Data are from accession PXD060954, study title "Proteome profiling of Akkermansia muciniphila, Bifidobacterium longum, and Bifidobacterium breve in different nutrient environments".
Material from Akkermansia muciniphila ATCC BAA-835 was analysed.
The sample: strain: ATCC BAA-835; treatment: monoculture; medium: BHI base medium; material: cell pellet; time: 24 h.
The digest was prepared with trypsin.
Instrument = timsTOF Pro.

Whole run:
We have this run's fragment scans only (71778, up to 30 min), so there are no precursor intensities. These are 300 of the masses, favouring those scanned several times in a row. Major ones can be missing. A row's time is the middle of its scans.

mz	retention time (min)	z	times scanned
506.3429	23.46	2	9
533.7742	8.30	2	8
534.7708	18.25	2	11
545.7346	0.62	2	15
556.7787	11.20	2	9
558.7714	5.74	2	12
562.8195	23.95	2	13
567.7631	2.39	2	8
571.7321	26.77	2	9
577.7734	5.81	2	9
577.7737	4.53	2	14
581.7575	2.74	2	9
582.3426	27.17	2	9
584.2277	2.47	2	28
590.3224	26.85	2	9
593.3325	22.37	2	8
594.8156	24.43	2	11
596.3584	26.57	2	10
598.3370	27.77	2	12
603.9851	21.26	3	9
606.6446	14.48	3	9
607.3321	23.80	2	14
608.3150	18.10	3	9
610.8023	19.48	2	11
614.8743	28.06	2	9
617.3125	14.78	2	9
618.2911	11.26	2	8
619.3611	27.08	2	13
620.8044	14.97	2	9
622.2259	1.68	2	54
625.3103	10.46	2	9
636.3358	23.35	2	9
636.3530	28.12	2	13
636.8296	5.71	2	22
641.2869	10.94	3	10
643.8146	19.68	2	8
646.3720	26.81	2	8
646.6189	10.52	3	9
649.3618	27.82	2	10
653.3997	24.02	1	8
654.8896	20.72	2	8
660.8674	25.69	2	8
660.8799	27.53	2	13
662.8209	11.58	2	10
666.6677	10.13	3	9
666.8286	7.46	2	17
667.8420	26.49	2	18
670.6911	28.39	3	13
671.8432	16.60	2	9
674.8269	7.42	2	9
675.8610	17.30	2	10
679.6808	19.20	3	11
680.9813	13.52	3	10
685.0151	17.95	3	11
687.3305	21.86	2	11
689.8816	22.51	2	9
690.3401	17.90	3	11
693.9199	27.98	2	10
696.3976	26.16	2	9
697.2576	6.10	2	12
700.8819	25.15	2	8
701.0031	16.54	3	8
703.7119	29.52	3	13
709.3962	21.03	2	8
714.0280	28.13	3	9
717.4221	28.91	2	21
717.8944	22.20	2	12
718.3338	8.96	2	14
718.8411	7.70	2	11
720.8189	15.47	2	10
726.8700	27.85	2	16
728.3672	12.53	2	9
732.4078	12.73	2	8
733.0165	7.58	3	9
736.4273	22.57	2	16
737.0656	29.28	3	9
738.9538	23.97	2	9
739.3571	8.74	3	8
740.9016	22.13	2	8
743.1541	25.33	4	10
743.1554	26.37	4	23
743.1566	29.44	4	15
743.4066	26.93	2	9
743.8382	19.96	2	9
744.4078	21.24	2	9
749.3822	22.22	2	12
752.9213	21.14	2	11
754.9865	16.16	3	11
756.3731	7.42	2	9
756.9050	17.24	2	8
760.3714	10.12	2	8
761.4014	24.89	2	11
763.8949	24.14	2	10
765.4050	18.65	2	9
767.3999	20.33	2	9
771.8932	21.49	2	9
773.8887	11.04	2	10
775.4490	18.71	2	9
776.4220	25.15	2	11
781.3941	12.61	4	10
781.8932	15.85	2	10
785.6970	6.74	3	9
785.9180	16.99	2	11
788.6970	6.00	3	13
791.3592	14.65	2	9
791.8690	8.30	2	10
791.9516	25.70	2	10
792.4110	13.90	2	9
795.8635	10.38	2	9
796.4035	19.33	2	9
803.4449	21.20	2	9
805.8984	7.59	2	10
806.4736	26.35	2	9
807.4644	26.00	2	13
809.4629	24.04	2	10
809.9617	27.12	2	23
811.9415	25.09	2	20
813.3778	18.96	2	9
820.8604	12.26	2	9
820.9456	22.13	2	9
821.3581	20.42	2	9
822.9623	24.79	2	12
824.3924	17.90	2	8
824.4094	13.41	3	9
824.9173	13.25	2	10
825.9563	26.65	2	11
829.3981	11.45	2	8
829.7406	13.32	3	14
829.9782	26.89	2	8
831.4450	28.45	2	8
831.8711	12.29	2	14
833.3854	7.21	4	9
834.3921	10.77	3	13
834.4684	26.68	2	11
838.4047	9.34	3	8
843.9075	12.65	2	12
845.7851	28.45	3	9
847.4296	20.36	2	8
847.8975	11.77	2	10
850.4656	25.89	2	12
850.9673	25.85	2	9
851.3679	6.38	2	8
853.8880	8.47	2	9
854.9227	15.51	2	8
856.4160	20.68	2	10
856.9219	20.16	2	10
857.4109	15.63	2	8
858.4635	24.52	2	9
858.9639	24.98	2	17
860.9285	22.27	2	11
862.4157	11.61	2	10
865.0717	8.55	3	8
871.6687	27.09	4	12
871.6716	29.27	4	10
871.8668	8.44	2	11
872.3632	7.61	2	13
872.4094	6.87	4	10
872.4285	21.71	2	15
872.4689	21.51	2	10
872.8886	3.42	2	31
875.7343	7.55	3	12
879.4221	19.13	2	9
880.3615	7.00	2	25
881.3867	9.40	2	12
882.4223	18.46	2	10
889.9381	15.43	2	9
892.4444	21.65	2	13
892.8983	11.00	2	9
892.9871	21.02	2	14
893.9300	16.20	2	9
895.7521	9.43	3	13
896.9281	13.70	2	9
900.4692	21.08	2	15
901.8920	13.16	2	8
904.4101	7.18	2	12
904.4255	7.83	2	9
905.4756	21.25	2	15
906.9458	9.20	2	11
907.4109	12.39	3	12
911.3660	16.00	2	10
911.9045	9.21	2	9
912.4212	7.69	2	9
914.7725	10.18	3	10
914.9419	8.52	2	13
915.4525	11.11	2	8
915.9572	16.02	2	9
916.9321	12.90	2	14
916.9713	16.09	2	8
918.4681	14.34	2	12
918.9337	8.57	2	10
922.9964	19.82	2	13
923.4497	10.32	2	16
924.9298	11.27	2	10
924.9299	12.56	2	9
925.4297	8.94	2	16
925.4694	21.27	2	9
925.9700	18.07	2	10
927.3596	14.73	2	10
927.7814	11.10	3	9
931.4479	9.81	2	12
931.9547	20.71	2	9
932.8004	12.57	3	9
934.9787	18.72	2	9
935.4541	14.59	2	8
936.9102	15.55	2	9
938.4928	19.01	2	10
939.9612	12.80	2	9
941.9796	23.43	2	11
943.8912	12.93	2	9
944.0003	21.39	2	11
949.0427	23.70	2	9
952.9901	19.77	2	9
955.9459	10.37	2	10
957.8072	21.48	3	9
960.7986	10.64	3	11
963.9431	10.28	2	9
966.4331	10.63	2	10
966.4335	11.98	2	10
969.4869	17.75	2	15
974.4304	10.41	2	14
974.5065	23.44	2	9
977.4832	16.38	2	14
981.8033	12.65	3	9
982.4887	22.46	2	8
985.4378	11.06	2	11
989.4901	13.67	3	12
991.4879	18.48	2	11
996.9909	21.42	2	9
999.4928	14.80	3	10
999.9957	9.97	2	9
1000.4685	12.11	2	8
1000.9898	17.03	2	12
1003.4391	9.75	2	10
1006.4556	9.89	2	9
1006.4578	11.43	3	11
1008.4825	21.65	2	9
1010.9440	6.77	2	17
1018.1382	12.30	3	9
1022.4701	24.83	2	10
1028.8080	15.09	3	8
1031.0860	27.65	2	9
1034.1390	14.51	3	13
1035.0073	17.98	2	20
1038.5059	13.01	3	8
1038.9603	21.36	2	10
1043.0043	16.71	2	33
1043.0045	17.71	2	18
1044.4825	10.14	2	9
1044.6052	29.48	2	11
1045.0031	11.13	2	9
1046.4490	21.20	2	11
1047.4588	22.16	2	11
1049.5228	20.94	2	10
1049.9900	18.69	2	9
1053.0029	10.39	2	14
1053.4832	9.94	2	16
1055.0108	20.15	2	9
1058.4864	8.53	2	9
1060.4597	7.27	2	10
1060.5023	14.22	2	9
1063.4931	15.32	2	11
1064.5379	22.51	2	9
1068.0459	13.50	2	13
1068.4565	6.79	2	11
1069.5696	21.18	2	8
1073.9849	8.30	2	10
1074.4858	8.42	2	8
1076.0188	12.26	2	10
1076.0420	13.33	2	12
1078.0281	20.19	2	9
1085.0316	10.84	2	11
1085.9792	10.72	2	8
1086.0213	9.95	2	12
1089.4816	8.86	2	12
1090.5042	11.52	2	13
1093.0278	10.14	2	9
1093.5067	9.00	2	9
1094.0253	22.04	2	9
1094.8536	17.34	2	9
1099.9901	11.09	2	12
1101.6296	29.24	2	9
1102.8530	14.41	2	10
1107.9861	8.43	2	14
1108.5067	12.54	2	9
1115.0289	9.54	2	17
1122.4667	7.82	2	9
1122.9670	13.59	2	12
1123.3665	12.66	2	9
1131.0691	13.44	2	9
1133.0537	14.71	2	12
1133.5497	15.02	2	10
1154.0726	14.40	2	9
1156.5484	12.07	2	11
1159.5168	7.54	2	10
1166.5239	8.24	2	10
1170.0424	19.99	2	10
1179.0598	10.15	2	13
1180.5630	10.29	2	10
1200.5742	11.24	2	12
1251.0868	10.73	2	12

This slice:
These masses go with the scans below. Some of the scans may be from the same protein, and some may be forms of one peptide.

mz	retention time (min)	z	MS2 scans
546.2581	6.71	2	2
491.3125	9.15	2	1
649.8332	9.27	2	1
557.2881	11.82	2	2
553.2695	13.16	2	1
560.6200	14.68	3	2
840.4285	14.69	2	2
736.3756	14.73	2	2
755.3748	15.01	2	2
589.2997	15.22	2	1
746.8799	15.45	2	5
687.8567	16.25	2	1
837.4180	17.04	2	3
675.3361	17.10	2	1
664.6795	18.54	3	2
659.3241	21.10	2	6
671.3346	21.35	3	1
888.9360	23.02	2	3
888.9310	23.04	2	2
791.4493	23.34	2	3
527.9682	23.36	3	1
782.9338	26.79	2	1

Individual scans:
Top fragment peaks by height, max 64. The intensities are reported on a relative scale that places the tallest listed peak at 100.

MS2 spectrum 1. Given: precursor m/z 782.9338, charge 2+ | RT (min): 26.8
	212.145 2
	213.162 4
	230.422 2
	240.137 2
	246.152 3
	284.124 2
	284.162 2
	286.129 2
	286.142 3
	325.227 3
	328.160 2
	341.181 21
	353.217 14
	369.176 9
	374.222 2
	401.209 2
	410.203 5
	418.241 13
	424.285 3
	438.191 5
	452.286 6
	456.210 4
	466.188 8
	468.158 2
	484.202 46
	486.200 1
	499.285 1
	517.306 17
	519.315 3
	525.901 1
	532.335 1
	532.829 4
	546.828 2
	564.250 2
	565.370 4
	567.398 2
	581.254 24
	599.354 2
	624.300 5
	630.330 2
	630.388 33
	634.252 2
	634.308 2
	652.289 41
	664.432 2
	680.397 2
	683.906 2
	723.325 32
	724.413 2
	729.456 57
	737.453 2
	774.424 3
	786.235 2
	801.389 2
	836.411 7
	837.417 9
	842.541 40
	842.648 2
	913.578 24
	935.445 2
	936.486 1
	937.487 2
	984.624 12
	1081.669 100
Peak labels: 246.152 = y2 +AR | 418.241 = y4 +AT | 517.306 = y5 +V | 630.388 = y6 +I | 729.456 = y7 +V | 842.541 = y8 +I | 913.578 = y9 +A | 984.624 = y10 +A | 1081.669 = y11 +P | 683.906 = y14++ +GLD | 369.176 = b4 | 484.202 = b5 +D | 581.254 = b6 +P | 652.289 = b7 +A | 723.325 = b8 +A | 836.411 = b9 +I | 401.209 = y4-NH3 | 532.335 = y11-H2O++ | 532.829 = y11-NH3++ | 466.188 = b5-H2O | 341.181 = a4 | 456.210 = a5 | 624.300 = a7 | 774.424 = prec-NH3++ | 284.124 = int DPA | 353.217 = int PAAI | 452.286 = int PAAIV | 565.370 = int PAAIVI
Possible sequences:
1) (pyro)-QSGLDPAAIVIVATAR [0.99]
From: Formate--tetrahydrofolate ligase (fhs, B2UN63)

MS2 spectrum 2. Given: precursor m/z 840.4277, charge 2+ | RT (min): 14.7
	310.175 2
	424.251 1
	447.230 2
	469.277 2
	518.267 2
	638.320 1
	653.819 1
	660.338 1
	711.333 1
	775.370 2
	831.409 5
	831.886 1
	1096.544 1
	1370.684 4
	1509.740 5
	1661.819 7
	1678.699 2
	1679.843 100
Peak labels: 310.175 = y2 +YK | 447.230 = y3 +H | 518.267 = y4 +A | 660.338 = y6 +AA | 775.370 = y7 +D | 1096.544 = y10 +AHL | 1509.740 = y14 | 469.277 = b5 | 1370.684 = b14 | 653.819 = y12-H2O++ | 711.333 = y13-NH3++ | 638.320 = b7-NH3 | 831.409 = prec-H2O++ | 1679.843 = prec
Possible sequences:
1) GLANLDAHLDAAAHYK [0.99]
From: Formate--tetrahydrofolate ligase (fhs, B2UN63)

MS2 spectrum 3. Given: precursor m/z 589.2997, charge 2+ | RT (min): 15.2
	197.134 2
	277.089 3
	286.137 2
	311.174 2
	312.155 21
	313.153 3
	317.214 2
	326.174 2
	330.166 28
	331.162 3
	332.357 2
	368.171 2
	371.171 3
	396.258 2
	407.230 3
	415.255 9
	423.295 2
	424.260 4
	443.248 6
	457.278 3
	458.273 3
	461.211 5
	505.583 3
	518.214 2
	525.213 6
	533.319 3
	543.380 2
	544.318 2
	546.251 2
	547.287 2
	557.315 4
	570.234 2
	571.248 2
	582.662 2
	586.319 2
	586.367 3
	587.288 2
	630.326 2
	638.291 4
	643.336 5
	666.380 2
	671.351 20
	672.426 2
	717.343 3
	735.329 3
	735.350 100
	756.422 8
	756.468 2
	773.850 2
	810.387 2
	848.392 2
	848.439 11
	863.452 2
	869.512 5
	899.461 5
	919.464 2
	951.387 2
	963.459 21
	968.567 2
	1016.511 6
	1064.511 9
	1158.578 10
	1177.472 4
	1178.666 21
Peak labels: 525.213 = y4 | 638.291 = y5 +I | 735.350 = y6 +P | 848.439 = y7 +L | 963.459 = y8 +D | 1064.511 = y9 +T | 330.166 = b3 +LTD | 443.248 = b4 +L | 671.351 = y6-CH4SO | 899.461 = y8-CH4SO | 312.155 = b3-H2O | 415.255 = a4 | 371.171 = int PIC(cam)
Possible sequences:
1) LTDLPIC(cam)M(ox)AK [0.99]
From: Formate--tetrahydrofolate ligase (fhs, B2UN63)

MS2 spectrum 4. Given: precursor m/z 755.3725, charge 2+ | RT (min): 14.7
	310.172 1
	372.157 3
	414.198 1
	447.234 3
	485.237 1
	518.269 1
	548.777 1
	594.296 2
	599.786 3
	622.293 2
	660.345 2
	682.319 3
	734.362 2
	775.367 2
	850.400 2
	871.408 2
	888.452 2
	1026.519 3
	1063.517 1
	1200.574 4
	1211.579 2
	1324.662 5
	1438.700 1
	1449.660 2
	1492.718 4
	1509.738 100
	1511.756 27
Against scan 2, this peptide measures about 170.11 Da lighter. Recurring here: scan 2's y2, y3, y4, y6 and y7. Shifted by that mass: scan 2's b14 to 1200.574 (b12 here).
Peak labels: 310.172 = y2 +YK | 447.234 = y3 +H | 518.269 = y4 +A | 660.345 = y6 +AA | 775.367 = y7 +D | 888.452 = y8 +L | 548.777 = y10++ +AH | 1211.579 = y11 +D | 1324.662 = y12 +L | 1438.700 = y13 +N | 414.198 = b4 | 485.237 = b5 +A | 622.293 = b6 +H | 850.400 = b8 +LD | 1063.517 = b11 +AAA | 1200.574 = b12 +H | 682.319 = b13++ +Y | 594.296 = a6 | 1509.738 = prec
Possible sequences:
1) ANLDAHLDAAAHYK [0.99]
From: Formate--tetrahydrofolate ligase (fhs, B2UN63)

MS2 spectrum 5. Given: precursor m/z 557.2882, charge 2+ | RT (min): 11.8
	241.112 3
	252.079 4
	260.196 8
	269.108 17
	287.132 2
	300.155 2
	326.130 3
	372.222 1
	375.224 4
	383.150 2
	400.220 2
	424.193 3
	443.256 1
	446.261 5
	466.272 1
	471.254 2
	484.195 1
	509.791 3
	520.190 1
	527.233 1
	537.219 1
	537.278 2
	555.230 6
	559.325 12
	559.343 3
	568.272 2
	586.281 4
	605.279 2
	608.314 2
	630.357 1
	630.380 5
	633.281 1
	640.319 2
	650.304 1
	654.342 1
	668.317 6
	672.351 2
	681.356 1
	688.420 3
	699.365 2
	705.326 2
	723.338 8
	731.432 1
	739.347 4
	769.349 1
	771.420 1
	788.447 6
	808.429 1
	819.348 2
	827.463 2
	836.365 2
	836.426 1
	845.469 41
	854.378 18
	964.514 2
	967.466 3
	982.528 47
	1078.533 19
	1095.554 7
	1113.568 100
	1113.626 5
Peak labels: 260.196 = y2 +LK | 375.224 = y3 +D | 446.261 = y4 +A | 559.343 = y5 +L | 630.380 = y6 +A | 731.432 = y7 +T | 788.447 = y8 +G | 845.469 = y9 +G | 982.528 = y10 +H | 269.108 = b2 +MH | 326.130 = b3 +G | 383.150 = b4 +G | 484.195 = b5 +T | 555.230 = b6 +A | 668.317 = b7 +L | 739.347 = b8 +A | 854.378 = b9 +D | 967.466 = b10 +L | 771.420 = y8-NH3 | 827.463 = y9-H2O | 964.514 = y10-H2O | 537.219 = b6-H2O | 650.304 = b7-H2O | 836.365 = b9-H2O | 241.112 = a2 | 640.319 = a7 | 1113.568 = prec | 287.132 = int GGTA | 300.155 = int LAD
Possible sequences:
1) MHGGTALADLK [0.99]
From: Formate--tetrahydrofolate ligase (fhs, B2UN63)

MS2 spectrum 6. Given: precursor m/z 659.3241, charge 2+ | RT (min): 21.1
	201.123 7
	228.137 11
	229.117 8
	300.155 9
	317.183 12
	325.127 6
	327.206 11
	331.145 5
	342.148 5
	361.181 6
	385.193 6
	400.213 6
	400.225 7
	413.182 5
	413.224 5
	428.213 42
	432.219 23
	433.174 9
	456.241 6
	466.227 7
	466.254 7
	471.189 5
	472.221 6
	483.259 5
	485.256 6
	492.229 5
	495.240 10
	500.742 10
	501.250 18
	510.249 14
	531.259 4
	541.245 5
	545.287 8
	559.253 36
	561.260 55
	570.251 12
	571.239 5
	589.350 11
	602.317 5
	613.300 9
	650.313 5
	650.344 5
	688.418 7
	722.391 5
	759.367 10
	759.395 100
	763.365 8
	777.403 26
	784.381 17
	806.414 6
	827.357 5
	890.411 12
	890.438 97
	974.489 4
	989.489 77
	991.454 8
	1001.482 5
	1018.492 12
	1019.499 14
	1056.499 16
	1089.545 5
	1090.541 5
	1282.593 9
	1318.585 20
Peak labels: 361.181 = y3 +ADR | 432.219 = y4 +A | 561.260 = y5 +E | 759.395 = y7 +VV | 890.438 = y8 +M | 1018.492 = y9 +Q | 1089.545 = y10 +A | 229.117 = b2 +DL | 300.155 = b3 +A | 428.213 = b4 +Q | 559.253 = b5 +M | 1001.482 = y9-NH3 | 500.742 = y9-H2O++ | 541.245 = b5-H2O | 201.123 = a2 | 531.259 = a5 | 650.313 = prec-H2O++ | 331.145 = int AQM | 1019.499 = y9 isotope | 1090.541 = y10 isotope
Possible sequences:
1) DLAQMVVEAADR [0.99]
From: Formate--tetrahydrofolate ligase (fhs, B2UN63)

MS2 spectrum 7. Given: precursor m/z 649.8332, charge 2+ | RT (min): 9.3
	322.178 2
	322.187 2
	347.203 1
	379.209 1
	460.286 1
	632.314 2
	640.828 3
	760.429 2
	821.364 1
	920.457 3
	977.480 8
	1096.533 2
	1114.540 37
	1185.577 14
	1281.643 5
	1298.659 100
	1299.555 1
Peak labels: 347.203 = y3 +ATR | 460.286 = y4 +L | 760.429 = y7 +NSV | 920.457 = y8 +C(cam) | 977.480 = y9 +G | 1114.540 = y10 +H | 1185.577 = y11 +A | 322.187 = b3 +IAH | 379.209 = b4 +G | 1096.533 = y10-H2O | 821.364 = b8-H2O | 640.828 = prec-H2O++ | 1298.659 = prec
Possible sequences:
1) IAHGC(cam)NSVLATR [0.99]
From: Formate--tetrahydrofolate ligase (fhs, B2UN63)

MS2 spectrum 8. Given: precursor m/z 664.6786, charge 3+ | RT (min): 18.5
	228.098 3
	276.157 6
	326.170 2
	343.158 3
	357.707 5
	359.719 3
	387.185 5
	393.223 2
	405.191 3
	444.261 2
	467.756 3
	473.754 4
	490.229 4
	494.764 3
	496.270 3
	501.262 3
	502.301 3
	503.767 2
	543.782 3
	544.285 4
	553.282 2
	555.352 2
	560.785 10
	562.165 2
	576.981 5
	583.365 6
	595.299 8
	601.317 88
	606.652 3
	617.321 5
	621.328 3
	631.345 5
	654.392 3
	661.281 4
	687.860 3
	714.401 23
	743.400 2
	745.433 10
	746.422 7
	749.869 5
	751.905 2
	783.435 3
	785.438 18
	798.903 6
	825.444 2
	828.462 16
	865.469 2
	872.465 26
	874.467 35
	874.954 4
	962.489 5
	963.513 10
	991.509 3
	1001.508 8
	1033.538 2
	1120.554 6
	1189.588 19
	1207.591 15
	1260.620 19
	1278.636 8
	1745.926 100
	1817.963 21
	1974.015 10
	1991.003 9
Peak labels: 276.157 = y2 +EK | 405.191 = y3 +E | 601.317 = y5 +PV | 714.401 = y6 +L | 357.707 = y6++ | 785.438 = y7 +A | 393.223 = y7++ | 872.465 = y8 +S | 1001.508 = y9 +E | 501.262 = y9++ | 687.860 = y12++ +PLY | 751.905 = y13++ +K | 825.444 = y14++ +F | 1817.963 = y16 +AP | 343.158 = b4 | 490.229 = b5 +F | 828.462 = b8 +KPL | 991.509 = b9 +Y | 496.270 = b9++ | 1120.554 = b10 +E | 560.785 = b10++ | 1207.591 = b11 +S | 1278.636 = b12 +A | 387.185 = y3-H2O | 743.400 = y13-NH3++ | 865.469 = y15-NH3++ | 228.098 = b3-H2O | 1189.588 = b11-H2O | 595.299 = b11-H2O++ | 1260.620 = b12-H2O | 326.170 = int PVE | 444.261 = int APFK | 502.301 = int KPLY | 746.422 = int PFKPLY
Possible sequences:
1) SSAPFKPLYESALPVEEK [0.99]
From: Formate--tetrahydrofolate ligase (fhs, B2UN63)

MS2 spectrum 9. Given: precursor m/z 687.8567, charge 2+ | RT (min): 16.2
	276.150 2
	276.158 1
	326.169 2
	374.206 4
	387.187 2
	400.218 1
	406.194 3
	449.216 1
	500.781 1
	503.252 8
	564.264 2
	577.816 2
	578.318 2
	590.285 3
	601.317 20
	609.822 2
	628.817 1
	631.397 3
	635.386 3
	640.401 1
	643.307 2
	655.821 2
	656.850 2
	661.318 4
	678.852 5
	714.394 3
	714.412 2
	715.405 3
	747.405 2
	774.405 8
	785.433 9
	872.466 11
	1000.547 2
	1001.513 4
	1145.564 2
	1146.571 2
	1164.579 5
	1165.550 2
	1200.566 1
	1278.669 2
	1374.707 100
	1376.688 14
Relative to scan 8, this peptide measures about 617.32 Da lighter. Recurring here: that scan's y2, y5, y6, y7, y8 and y9. Shifted by that mass: that scan's b11 to 590.285 (b5 here), b12 to 661.318 (b6 here).
Peak labels: 276.158 = y2 +EK | 601.317 = y5 +PVE | 714.412 = y6 +L | 785.433 = y7 +A | 872.466 = y8 +S | 1001.513 = y9 +E | 1164.579 = y10 +Y | 374.206 = b3 +PLY | 503.252 = b4 +E | 590.285 = b5 +S | 661.318 = b6 +A | 774.405 = b7 +L | 387.187 = y3-H2O | 1146.571 = y10-H2O | 643.307 = b6-H2O | 678.852 = prec-H2O++ | 1374.707 = prec | 326.169 = int PVE | 406.194 = int LYE
Possible sequences:
1) PLYESALPVEEK [0.99]
From: Formate--tetrahydrofolate ligase (fhs, B2UN63)

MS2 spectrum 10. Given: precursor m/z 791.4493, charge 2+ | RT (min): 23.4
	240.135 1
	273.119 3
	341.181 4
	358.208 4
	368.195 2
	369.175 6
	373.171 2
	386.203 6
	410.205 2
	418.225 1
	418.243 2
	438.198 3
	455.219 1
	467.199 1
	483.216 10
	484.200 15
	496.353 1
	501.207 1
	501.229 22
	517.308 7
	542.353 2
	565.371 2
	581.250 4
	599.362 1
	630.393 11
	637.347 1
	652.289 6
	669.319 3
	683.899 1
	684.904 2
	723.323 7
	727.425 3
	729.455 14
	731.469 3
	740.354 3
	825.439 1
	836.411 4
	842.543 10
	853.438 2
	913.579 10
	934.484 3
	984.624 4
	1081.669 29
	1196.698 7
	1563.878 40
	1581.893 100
Relative to scan 1, this peptide measures about 17.03 Da heavier. Shared peaks include that scan's y5, y6, y7, y8, y9, y10, y11 and y14++. Moved by the same mass: that scan's b4 to 386.203, b5 to 501.229, b7 to 669.319, b8 to 740.354, b9 to 853.438.
Peak labels: 418.243 = y4 | 517.308 = y5 +V | 630.393 = y6 +I | 729.455 = y7 +V | 842.543 = y8 +I | 913.579 = y9 +A | 984.624 = y10 +A | 1081.669 = y11 +P | 1196.698 = y12 +D | 683.899 = y14++ +GL | 727.425 = y15++ +S | 273.119 = b3 +QSG | 386.203 = b4 +L | 501.229 = b5 +D | 669.319 = b7 +PA | 740.354 = b8 +A | 853.438 = b9 +I | 368.195 = b4-H2O | 369.175 = b4-NH3 | 483.216 = b5-H2O | 484.200 = b5-NH3 | 581.250 = b6-NH3 | 652.289 = b7-NH3 | 723.323 = b8-NH3 | 836.411 = b9-NH3 | 358.208 = a4 | 825.439 = a9 | 1581.893 = prec | 240.135 = int PAA | 373.171 = int SGLD | 565.371 = int PAAIVI
Possible sequences:
1) QSGLDPAAIVIVATAR [0.99]
From: Formate--tetrahydrofolate ligase (fhs, B2UN63)

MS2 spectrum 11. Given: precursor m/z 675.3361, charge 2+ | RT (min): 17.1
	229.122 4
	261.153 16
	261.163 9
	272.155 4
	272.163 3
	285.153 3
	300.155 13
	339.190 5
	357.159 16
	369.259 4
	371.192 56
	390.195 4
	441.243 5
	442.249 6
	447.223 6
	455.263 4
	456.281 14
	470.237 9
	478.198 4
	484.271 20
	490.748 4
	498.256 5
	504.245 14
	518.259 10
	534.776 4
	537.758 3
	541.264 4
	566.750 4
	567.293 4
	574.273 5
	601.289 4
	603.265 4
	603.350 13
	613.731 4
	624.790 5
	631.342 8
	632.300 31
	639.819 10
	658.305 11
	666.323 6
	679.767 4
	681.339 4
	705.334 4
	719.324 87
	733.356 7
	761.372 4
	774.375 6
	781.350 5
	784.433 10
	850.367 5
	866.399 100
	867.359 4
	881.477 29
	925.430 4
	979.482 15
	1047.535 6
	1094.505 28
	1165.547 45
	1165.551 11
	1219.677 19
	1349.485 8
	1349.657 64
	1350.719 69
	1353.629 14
Peak labels: 261.153 = y3 +GGK | 390.195 = y4 +E | 447.223 = y5 +G | 504.245 = y6 +G | 632.300 = y7 +Q | 719.324 = y8 +S | 866.399 = y9 +F | 979.482 = y10 +I | 1094.505 = y11 +D | 1165.547 = y12 +A | 639.819 = y13++ +I | 371.192 = b4 | 484.271 = b5 +I | 631.342 = b6 +F | 574.273 = y12-H2O++ | 456.281 = a5 | 603.350 = a6 | 666.323 = prec-H2O++ | 1349.657 = prec | 300.155 = int IAD
Possible sequences:
1) AIADIFSQGGEGGK [0.99]
From: Formate--tetrahydrofolate ligase (fhs, B2UN63)

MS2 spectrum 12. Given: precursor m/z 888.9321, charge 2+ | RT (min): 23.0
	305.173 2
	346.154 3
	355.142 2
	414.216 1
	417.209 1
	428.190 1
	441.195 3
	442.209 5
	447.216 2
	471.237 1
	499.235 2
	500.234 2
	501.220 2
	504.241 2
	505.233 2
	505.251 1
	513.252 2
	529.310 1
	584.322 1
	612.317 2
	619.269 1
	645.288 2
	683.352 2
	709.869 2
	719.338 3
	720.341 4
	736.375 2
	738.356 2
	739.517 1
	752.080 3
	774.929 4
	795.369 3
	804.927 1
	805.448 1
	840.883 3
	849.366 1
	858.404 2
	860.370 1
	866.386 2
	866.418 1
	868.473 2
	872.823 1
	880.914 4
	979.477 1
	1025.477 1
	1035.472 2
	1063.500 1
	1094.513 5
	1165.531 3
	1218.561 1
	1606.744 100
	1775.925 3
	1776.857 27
Against scan 11, the neutral mass is about 427.19 Da heavier. Shared peaks include scan 11's y5, y6, y8, y9, y10, y11 and y12.
Peak labels: 447.216 = y5 | 504.241 = y6 +G | 719.338 = y8 +SQ | 866.386 = y9 +F | 979.477 = y10 +I | 1094.513 = y11 +D | 1165.531 = y12 +A | 1606.744 = y16 | 428.190 = b4 | 499.235 = b5 +A | 612.317 = b6 +I | 683.352 = b7 +A | 849.366 = y9-NH3 | 795.369 = y16-NH3++ | 471.237 = a5 | 584.322 = a6 | 1776.857 = prec | 442.209 = int IPC(cam)A
Possible sequences:
1) GIPC(cam)AIADIFSQGGEGGK [0.99]
From: Formate--tetrahydrofolate ligase (fhs, B2UN63)

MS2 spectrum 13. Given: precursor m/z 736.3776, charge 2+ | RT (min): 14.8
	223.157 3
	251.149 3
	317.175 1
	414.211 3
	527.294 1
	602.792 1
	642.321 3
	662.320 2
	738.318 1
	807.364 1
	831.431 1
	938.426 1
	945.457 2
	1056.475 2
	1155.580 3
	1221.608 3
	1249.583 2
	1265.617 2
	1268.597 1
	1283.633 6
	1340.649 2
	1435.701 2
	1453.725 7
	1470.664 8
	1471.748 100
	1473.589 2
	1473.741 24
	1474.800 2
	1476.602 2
Peak labels: 945.457 = y9 | 1221.608 = y11 +YL | 251.149 = b2 +HI | 414.211 = b3 +Y | 527.294 = b4 +L | 642.321 = b5 +D | 1155.580 = b10 | 1283.633 = b11 +Q | 1340.649 = b12 +G | 602.792 = y11-NH3++ | 1265.617 = b11-H2O | 662.320 = b12-NH3++ | 223.157 = a2 | 1471.748 = prec
Possible sequences:
1) HIYLDDKGNVQGL [0.99]
From: Formate--tetrahydrofolate ligase (fhs, B2UN63)

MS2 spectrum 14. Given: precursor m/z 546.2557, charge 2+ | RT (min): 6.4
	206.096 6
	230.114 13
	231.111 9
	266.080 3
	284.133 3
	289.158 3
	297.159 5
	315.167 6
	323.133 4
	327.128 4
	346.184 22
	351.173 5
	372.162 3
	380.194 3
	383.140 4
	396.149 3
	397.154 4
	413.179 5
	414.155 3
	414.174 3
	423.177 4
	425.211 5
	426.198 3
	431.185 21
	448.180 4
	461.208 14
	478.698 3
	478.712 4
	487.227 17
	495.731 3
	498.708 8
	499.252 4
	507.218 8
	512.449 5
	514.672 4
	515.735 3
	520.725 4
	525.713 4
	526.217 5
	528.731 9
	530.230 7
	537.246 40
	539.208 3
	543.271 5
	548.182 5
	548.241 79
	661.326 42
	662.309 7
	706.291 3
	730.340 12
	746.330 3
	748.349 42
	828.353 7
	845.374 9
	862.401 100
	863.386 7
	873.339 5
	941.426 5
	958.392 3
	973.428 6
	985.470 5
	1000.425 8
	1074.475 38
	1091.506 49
Peak labels: 346.184 = y3 +NGR | 461.208 = y4 +D | 548.241 = y5 +S | 661.326 = y6 +L | 748.349 = y7 +S | 862.401 = y8 +N | 495.731 = y9++ +Q | 230.114 = b2 +TQ | 431.185 = b4 +NS | 746.330 = b7 +LSD | 530.230 = y5-H2O | 730.340 = y7-H2O | 845.374 = y8-NH3 | 973.428 = y9-NH3 | 487.227 = y9-NH3++ | 327.128 = b3-NH3 | 413.179 = b4-H2O | 414.155 = b4-NH3 | 537.246 = prec-H2O++ | 1091.506 = prec | 315.167 = int NSL
Possible sequences:
1) TQNSLSDNGR [0.99]
From: Formate--tetrahydrofolate ligase (fhs, B2UN63)

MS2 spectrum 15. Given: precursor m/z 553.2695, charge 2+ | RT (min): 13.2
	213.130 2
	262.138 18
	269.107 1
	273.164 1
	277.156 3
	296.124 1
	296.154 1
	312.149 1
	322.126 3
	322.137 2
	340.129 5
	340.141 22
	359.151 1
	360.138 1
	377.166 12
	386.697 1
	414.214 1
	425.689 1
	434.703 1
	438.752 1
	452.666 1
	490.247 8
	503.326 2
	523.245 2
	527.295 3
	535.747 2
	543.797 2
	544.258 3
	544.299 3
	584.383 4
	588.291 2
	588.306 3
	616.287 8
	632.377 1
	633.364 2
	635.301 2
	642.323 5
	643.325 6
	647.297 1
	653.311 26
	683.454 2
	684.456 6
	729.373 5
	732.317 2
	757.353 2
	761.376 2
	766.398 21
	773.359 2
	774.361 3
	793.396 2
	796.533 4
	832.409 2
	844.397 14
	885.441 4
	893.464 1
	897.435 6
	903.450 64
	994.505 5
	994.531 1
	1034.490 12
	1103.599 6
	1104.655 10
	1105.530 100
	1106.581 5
Peak labels: 262.138 = y2 +DK | 377.166 = y3 +D | 490.247 = y4 +L | 653.311 = y5 +Y | 766.398 = y6 +I | 903.450 = y7 +H | 1034.490 = y8 +M | 340.141 = b3 +AMH | 616.287 = b5 +IY | 729.373 = b6 +L | 844.397 = b7 +D | 359.151 = y3-H2O | 360.138 = y3-NH3 | 635.301 = y5-H2O | 885.441 = y7-H2O | 312.149 = a3 | 588.291 = a5 | 544.258 = prec-H2O++ | 1105.530 = prec | 269.107 = int MH | 414.214 = int HIY | 527.295 = int HIYL
Possible sequences:
1) AMHIYLDDK [0.99]
From: Formate--tetrahydrofolate ligase (fhs, B2UN63)

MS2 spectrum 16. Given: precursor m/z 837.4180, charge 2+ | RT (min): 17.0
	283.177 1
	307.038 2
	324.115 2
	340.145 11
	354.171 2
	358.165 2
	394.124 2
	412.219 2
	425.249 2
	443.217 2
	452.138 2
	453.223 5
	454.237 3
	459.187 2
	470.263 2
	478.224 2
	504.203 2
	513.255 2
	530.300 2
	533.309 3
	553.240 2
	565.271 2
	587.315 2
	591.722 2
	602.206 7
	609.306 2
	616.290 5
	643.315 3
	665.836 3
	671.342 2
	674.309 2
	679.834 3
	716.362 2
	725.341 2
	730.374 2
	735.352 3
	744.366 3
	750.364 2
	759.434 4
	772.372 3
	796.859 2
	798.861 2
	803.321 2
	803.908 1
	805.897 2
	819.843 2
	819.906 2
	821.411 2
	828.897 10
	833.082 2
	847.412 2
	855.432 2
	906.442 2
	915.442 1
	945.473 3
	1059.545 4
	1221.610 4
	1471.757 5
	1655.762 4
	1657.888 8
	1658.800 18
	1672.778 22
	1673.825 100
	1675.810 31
Compared with scan 13, this peptide measures about 202.08 Da heavier. Shared peaks include scan 13's y9 and y11. Moved by the same mass: scan 13's b2 to 453.223 (b4 here), b3 to 616.290 (b5 here).
Peak labels: 530.300 = y5 | 587.315 = y6 +G | 945.473 = y9 +DDK | 1221.610 = y11 +YL | 1471.757 = y13 +HI | 340.145 = b3 +AMH | 453.223 = b4 +I | 616.290 = b5 +Y | 828.897 = prec-NH3++ | 1673.825 = prec
Possible sequences:
1) AMHIYLDDKGNVQGL [0.80]
2) none of these [0.20]
From: Formate--tetrahydrofolate ligase (fhs, B2UN63), if the peptide is right

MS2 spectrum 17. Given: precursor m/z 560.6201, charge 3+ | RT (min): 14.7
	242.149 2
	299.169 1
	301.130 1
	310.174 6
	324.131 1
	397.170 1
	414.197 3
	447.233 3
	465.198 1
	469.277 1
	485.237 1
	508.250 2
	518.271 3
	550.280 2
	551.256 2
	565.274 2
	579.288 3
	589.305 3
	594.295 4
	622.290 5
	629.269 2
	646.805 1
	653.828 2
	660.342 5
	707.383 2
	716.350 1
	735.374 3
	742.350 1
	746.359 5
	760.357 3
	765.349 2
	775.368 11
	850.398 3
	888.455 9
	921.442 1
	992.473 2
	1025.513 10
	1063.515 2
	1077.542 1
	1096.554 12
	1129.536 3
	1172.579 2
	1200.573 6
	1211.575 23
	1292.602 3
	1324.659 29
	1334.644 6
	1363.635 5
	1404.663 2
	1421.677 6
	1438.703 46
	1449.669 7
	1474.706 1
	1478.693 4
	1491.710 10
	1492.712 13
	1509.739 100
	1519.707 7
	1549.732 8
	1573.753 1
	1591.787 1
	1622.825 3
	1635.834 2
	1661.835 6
The same neutral mass as scan 2, at another charge and at about the same time. Shared peaks include scan 2's b5, y2, y3, y4, y6, y7, y10 and y14.
Peak labels: 310.174 = y2 +YK | 447.233 = y3 +H | 518.271 = y4 +A | 589.305 = y5 +A | 660.342 = y6 +A | 775.368 = y7 +D | 888.455 = y8 +L | 1025.513 = y9 +H | 1096.554 = y10 +A | 1211.575 = y11 +D | 1324.659 = y12 +L | 1438.703 = y13 +N | 1509.739 = y14 +A | 1622.825 = y15 +L | 242.149 = b3 +GLA | 469.277 = b5 +NL | 653.828 = y12-H2O++ | 1421.677 = y13-NH3 | 1492.712 = y14-NH3 | 299.169 = int LAN | 301.130 = int HY | 324.131 = int DAH | 414.197 = int ANLD
Possible sequences:
1) GLANLDAHLDAAAHYK [0.99]
From: Formate--tetrahydrofolate ligase (fhs, B2UN63)

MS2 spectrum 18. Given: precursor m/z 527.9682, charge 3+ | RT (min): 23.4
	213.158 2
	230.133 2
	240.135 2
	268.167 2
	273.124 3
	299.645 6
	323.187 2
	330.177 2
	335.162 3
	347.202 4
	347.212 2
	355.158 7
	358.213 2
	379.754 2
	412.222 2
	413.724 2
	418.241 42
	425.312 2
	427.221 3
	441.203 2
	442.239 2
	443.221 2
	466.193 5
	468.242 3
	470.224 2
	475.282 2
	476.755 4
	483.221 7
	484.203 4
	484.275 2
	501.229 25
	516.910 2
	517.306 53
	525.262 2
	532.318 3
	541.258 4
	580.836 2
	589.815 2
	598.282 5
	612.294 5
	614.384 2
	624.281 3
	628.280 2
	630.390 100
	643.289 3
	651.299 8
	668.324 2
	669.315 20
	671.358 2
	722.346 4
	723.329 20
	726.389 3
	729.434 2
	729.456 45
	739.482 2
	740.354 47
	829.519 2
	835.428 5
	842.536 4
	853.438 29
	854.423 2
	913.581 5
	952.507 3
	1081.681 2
Same neutral mass as scan 10, at another charge and at about the same time. Shared peaks include scan 10's b9, y4, y5, y6, y7, y8, y9 and y11.
Peak labels: 347.202 = y3 +TAR | 418.241 = y4 +A | 517.306 = y5 +V | 630.390 = y6 +I | 729.456 = y7 +V | 842.536 = y8 +I | 913.581 = y9 +A | 1081.681 = y11 +PA | 501.229 = b5 | 598.282 = b6 +P | 669.315 = b7 +A | 740.354 = b8 +A | 853.438 = b9 +I | 952.507 = b10 +V | 330.177 = y3-NH3 | 483.221 = b5-H2O | 484.203 = b5-NH3 | 651.299 = b7-H2O | 722.346 = b8-H2O | 723.329 = b8-NH3 | 835.428 = b9-H2O | 213.158 = int IV | 240.135 = int PAA | 355.158 = int DPAA | 425.312 = int IVIV
Possible sequences:
1) QSGLDPAAIVIVATAR [0.99]
From: Formate--tetrahydrofolate ligase (fhs, B2UN63)

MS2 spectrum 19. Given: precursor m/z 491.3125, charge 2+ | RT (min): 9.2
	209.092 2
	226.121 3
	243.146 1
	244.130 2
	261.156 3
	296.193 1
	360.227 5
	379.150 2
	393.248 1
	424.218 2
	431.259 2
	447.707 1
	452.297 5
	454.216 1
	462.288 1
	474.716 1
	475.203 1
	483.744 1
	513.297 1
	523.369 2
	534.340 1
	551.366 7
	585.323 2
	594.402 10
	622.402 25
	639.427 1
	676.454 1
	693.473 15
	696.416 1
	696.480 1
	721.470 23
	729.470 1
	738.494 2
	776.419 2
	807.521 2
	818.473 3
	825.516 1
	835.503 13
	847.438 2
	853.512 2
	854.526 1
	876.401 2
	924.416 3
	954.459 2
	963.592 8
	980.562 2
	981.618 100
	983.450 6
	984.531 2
Peak labels: 261.156 = y2 +NK | 360.227 = y3 +V | 431.259 = y4 +A | 825.516 = y8 | 452.297 = b4 | 551.366 = b5 +V | 622.402 = b6 +A | 721.470 = b7 +V | 835.503 = b8 +N | 243.146 = y2-H2O | 244.130 = y2-NH3 | 513.297 = y5-NH3 | 534.340 = b5-NH3 | 523.369 = a5 | 693.473 = a7 | 807.521 = a8 | 981.618 = prec | 296.193 = int PVV
Possible sequences:
1) RPVVVAVNK [0.99]
From: Formate--tetrahydrofolate ligase (fhs, B2UN63)

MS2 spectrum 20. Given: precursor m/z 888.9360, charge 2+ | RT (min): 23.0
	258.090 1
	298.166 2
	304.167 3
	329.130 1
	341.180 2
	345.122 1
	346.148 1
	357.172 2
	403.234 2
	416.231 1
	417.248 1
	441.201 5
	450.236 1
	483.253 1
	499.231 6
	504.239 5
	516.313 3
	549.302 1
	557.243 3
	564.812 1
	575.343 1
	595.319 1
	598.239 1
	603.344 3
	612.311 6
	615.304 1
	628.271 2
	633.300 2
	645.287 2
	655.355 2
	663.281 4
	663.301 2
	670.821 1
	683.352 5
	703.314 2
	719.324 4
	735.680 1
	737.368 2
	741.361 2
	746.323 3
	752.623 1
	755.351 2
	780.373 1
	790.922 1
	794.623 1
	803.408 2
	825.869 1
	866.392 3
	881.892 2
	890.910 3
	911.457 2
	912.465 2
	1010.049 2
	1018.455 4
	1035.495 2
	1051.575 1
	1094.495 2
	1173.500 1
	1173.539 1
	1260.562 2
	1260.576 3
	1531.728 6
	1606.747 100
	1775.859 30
Same precursor as scan 12 and at about the same time. The peaks in common include that scan's b5, b6, b7, y6, y8, y9, y11 and y16.
Peak labels: 504.239 = y6 | 719.324 = y8 +SQ | 866.392 = y9 +F | 1094.495 = y11 +DI | 755.351 = y15++ | 1606.747 = y16 +P | 499.231 = b5 | 612.311 = b6 +I | 683.352 = b7 +A | 911.457 = b9 +DI | 780.373 = b8-H2O | 655.355 = a7 | 258.090 = int PC(cam) | 628.271 = int PC(cam)AIAD
Possible sequences:
1) GIPC(cam)AIADIFSQGGEGGK [0.90]
From: Formate--tetrahydrofolate ligase (fhs, B2UN63)

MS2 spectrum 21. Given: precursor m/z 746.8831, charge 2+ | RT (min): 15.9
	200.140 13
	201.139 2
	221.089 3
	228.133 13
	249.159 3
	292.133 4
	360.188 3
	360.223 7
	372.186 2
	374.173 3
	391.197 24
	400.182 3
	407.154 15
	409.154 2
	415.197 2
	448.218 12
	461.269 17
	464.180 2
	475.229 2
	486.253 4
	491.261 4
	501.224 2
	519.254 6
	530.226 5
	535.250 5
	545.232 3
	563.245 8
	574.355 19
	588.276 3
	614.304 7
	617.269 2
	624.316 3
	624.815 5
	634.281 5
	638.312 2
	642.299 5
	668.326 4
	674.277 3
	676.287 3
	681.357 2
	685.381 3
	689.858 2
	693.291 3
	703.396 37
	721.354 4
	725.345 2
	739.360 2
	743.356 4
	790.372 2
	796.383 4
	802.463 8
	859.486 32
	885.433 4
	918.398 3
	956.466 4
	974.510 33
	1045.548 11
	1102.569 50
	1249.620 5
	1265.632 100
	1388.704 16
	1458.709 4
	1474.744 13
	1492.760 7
Peak labels: 360.223 = y4 | 461.269 = y5 +T | 574.355 = y6 +L | 703.396 = y7 +E | 802.463 = y8 +V | 859.486 = y9 +G | 974.510 = y10 +D | 1045.548 = y11 +A | 1102.569 = y12 +G | 1265.632 = y13 +Y | 689.858 = y14++ +I | 228.133 = b2 +NI | 391.197 = b3 +Y | 448.218 = b4 +G | 519.254 = b5 +A | 634.281 = b6 +D | 790.372 = b8 +GV | 685.381 = y7-H2O | 624.316 = y13-H2O++ | 374.173 = b3-NH3 | 674.277 = b7-NH3 | 200.140 = a2 | 491.261 = a5 | 1492.760 = prec | 221.089 = int YG | 407.154 = int YGAD
Possible sequences:
1) NIYGADGVELTAAAK [0.99]
From: Formate--tetrahydrofolate ligase (fhs, B2UN63)

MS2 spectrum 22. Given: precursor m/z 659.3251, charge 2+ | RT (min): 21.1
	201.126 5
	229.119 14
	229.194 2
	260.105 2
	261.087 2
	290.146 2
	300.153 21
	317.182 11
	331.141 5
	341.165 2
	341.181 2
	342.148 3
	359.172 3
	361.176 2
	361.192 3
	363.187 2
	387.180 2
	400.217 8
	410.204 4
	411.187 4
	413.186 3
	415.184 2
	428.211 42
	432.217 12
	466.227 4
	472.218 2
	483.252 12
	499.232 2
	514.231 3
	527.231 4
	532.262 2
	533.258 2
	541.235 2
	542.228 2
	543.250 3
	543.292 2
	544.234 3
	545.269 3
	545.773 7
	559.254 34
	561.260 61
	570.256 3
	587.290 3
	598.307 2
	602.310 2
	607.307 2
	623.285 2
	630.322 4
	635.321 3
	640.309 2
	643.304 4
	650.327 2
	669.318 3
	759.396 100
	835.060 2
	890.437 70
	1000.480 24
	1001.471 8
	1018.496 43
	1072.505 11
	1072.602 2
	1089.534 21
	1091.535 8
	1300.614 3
The same precursor as scan 6 and at about the same time. Recurring here: that scan's b5, y3, y4, y5, y7, y8, y9 and y10.
Peak labels: 290.146 = y2 +DR | 361.176 = y3 +A | 432.217 = y4 +A | 561.260 = y5 +E | 759.396 = y7 +VV | 890.437 = y8 +M | 1018.496 = y9 +Q | 1089.534 = y10 +A | 545.269 = y10++ | 229.119 = b2 +DL | 300.153 = b3 +A | 428.211 = b4 +Q | 559.254 = b5 +M | 543.250 = y5-H2O | 544.234 = y5-NH3 | 643.304 = y6-NH3 | 1000.480 = y9-H2O | 1001.471 = y9-NH3 | 1072.505 = y10-NH3 | 410.204 = b4-H2O | 411.187 = b4-NH3 | 541.235 = b5-H2O | 542.228 = b5-NH3 | 640.309 = b6-H2O | 201.126 = a2 | 400.217 = a4 | 650.327 = prec-H2O++ | 260.105 = int QM | 331.141 = int AQM | 359.172 = int QMV
Possible sequences:
1) DLAQMVVEAADR [0.99]
From: Formate--tetrahydrofolate ligase (fhs, B2UN63)

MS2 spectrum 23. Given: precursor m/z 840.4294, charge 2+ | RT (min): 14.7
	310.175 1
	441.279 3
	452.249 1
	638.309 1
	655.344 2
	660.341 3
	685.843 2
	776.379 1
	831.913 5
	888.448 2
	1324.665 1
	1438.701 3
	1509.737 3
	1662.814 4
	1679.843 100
Same precursor as scan 2 and at about the same time. The peaks in common include scan 2's y2, y6 and y14.
Peak labels: 310.175 = y2 +YK | 660.341 = y6 | 888.448 = y8 +LD | 1324.665 = y12 | 1438.701 = y13 +N | 1509.737 = y14 +A | 655.344 = b7 | 685.843 = b14++ | 452.249 = b5-NH3 | 638.309 = b7-NH3 | 831.913 = prec-NH3++ | 1679.843 = prec
Possible sequences:
1) GLANLDAHLDAAAHYK [0.90]
From: Formate--tetrahydrofolate ligase (fhs, B2UN63)

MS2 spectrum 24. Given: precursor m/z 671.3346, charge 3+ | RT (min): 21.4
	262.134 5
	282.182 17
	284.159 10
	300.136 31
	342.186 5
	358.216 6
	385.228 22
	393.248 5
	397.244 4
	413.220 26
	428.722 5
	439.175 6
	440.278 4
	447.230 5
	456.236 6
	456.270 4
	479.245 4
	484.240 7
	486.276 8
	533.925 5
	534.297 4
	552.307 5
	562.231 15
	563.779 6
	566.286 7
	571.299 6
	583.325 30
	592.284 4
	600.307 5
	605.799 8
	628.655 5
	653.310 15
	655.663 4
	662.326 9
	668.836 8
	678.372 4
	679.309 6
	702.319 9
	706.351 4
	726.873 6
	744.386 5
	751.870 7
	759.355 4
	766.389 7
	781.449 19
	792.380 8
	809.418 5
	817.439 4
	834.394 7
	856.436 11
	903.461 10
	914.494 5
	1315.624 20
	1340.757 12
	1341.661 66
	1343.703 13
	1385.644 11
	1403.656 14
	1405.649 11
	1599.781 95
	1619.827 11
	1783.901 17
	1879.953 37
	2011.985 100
Relative to scan 15, this peptide measures about 906.46 Da heavier. Recurring here: that scan's y5, y6 and y7.
Peak labels: 653.310 = y5 | 766.389 = y6 +I | 903.461 = y7 +H | 1403.656 = y12 | 751.870 = y13++ +V | 1599.781 = y14 +P | 1783.901 = y16 +AL | 300.136 = b3 +MPA | 413.220 = b4 +L | 1385.644 = y12-H2O | 1341.661 = b13-H2O | 809.418 = b15-H2O++ | 385.228 = a4 | 2011.985 = prec | 282.182 = int PAL | 284.159 = int PVS | 397.244 = int LPVS
Possible sequences:
1) MPALPVSPNAMHIYLDDK [0.90]
From: Formate--tetrahydrofolate ligase (fhs, B2UN63)

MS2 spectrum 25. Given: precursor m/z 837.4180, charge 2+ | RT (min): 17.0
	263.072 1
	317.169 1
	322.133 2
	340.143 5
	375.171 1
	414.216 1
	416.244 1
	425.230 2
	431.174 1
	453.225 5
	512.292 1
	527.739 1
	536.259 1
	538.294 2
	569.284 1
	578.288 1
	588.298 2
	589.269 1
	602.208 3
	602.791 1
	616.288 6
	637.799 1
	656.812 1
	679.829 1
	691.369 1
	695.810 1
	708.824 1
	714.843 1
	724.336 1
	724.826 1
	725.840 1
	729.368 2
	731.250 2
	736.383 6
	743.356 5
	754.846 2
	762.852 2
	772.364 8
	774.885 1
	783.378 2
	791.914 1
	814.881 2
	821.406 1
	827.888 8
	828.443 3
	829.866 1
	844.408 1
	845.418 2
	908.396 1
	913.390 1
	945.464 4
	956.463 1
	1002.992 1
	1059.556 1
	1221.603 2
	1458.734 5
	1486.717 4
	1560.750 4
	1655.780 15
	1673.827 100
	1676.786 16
Relative to scan 13, this peptide measures about 202.08 Da heavier. Shared peaks include scan 13's y9 and y11. Shifted by that mass: scan 13's b2 to 453.225 (b4 here), b3 to 616.288 (b5 here), b4 to 729.368 (b6 here), b5 to 844.408 (b7 here).
Peak labels: 416.244 = y4 | 945.464 = y9 | 1221.603 = y11 +YL | 736.383 = y13++ +HI | 340.143 = b3 +AMH | 453.225 = b4 +I | 616.288 = b5 +Y | 729.368 = b6 +L | 844.408 = b7 +D | 743.356 = b13++ | 602.791 = y11-NH3++ | 322.133 = b3-H2O | 762.852 = b14-H2O++ | 425.230 = a4 | 1673.827 = prec
Possible sequences:
1) AMHIYLDDKGNVQGL [0.99]
From: Formate--tetrahydrofolate ligase (fhs, B2UN63)

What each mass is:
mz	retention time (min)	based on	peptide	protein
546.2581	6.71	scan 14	TQNSLSDNGR	fhs
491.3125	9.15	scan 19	RPVVVAVNK	fhs
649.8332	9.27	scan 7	IAHGC(cam)NSVLATR	fhs
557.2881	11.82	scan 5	MHGGTALADLK	fhs
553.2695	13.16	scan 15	AMHIYLDDK	fhs
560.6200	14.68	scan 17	GLANLDAHLDAAAHYK	fhs
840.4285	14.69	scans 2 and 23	GLANLDAHLDAAAHYK	fhs
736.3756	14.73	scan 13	HIYLDDKGNVQGL	fhs
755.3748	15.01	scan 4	ANLDAHLDAAAHYK	fhs
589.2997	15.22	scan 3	LTDLPIC(cam)M(ox)AK	fhs
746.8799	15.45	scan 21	NIYGADGVELTAAAK	fhs
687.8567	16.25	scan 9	PLYESALPVEEK	fhs
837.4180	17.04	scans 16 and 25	AMHIYLDDKGNVQGL	fhs
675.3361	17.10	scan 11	AIADIFSQGGEGGK	fhs
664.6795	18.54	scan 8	SSAPFKPLYESALPVEEK	fhs
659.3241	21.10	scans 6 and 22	DLAQMVVEAADR	fhs
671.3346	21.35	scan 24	MPALPVSPNAMHIYLDDK	fhs
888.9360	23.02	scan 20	GIPC(cam)AIADIFSQGGEGGK	fhs
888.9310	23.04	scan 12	GIPC(cam)AIADIFSQGGEGGK	fhs
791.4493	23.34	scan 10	QSGLDPAAIVIVATAR	fhs
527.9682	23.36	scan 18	QSGLDPAAIVIVATAR	fhs
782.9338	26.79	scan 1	(pyro)-QSGLDPAAIVIVATAR	fhs

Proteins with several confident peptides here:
- Scans 1, 2, 3, 4, 5, 6, 7, 8, 9, 10, 11, 12, 13, 14, 15, 17, 18, 19, 20, 21, 22, 23, 24 and 25: 18 peptides of Formate--tetrahydrofolate ligase (fhs, B2UN63). These scans cover residues 277-288, 319-334, 338-348, 358-382, 402-449, 456-470, 481-500 and 534-557 of its 557 residues. Scan 16 may belong here too.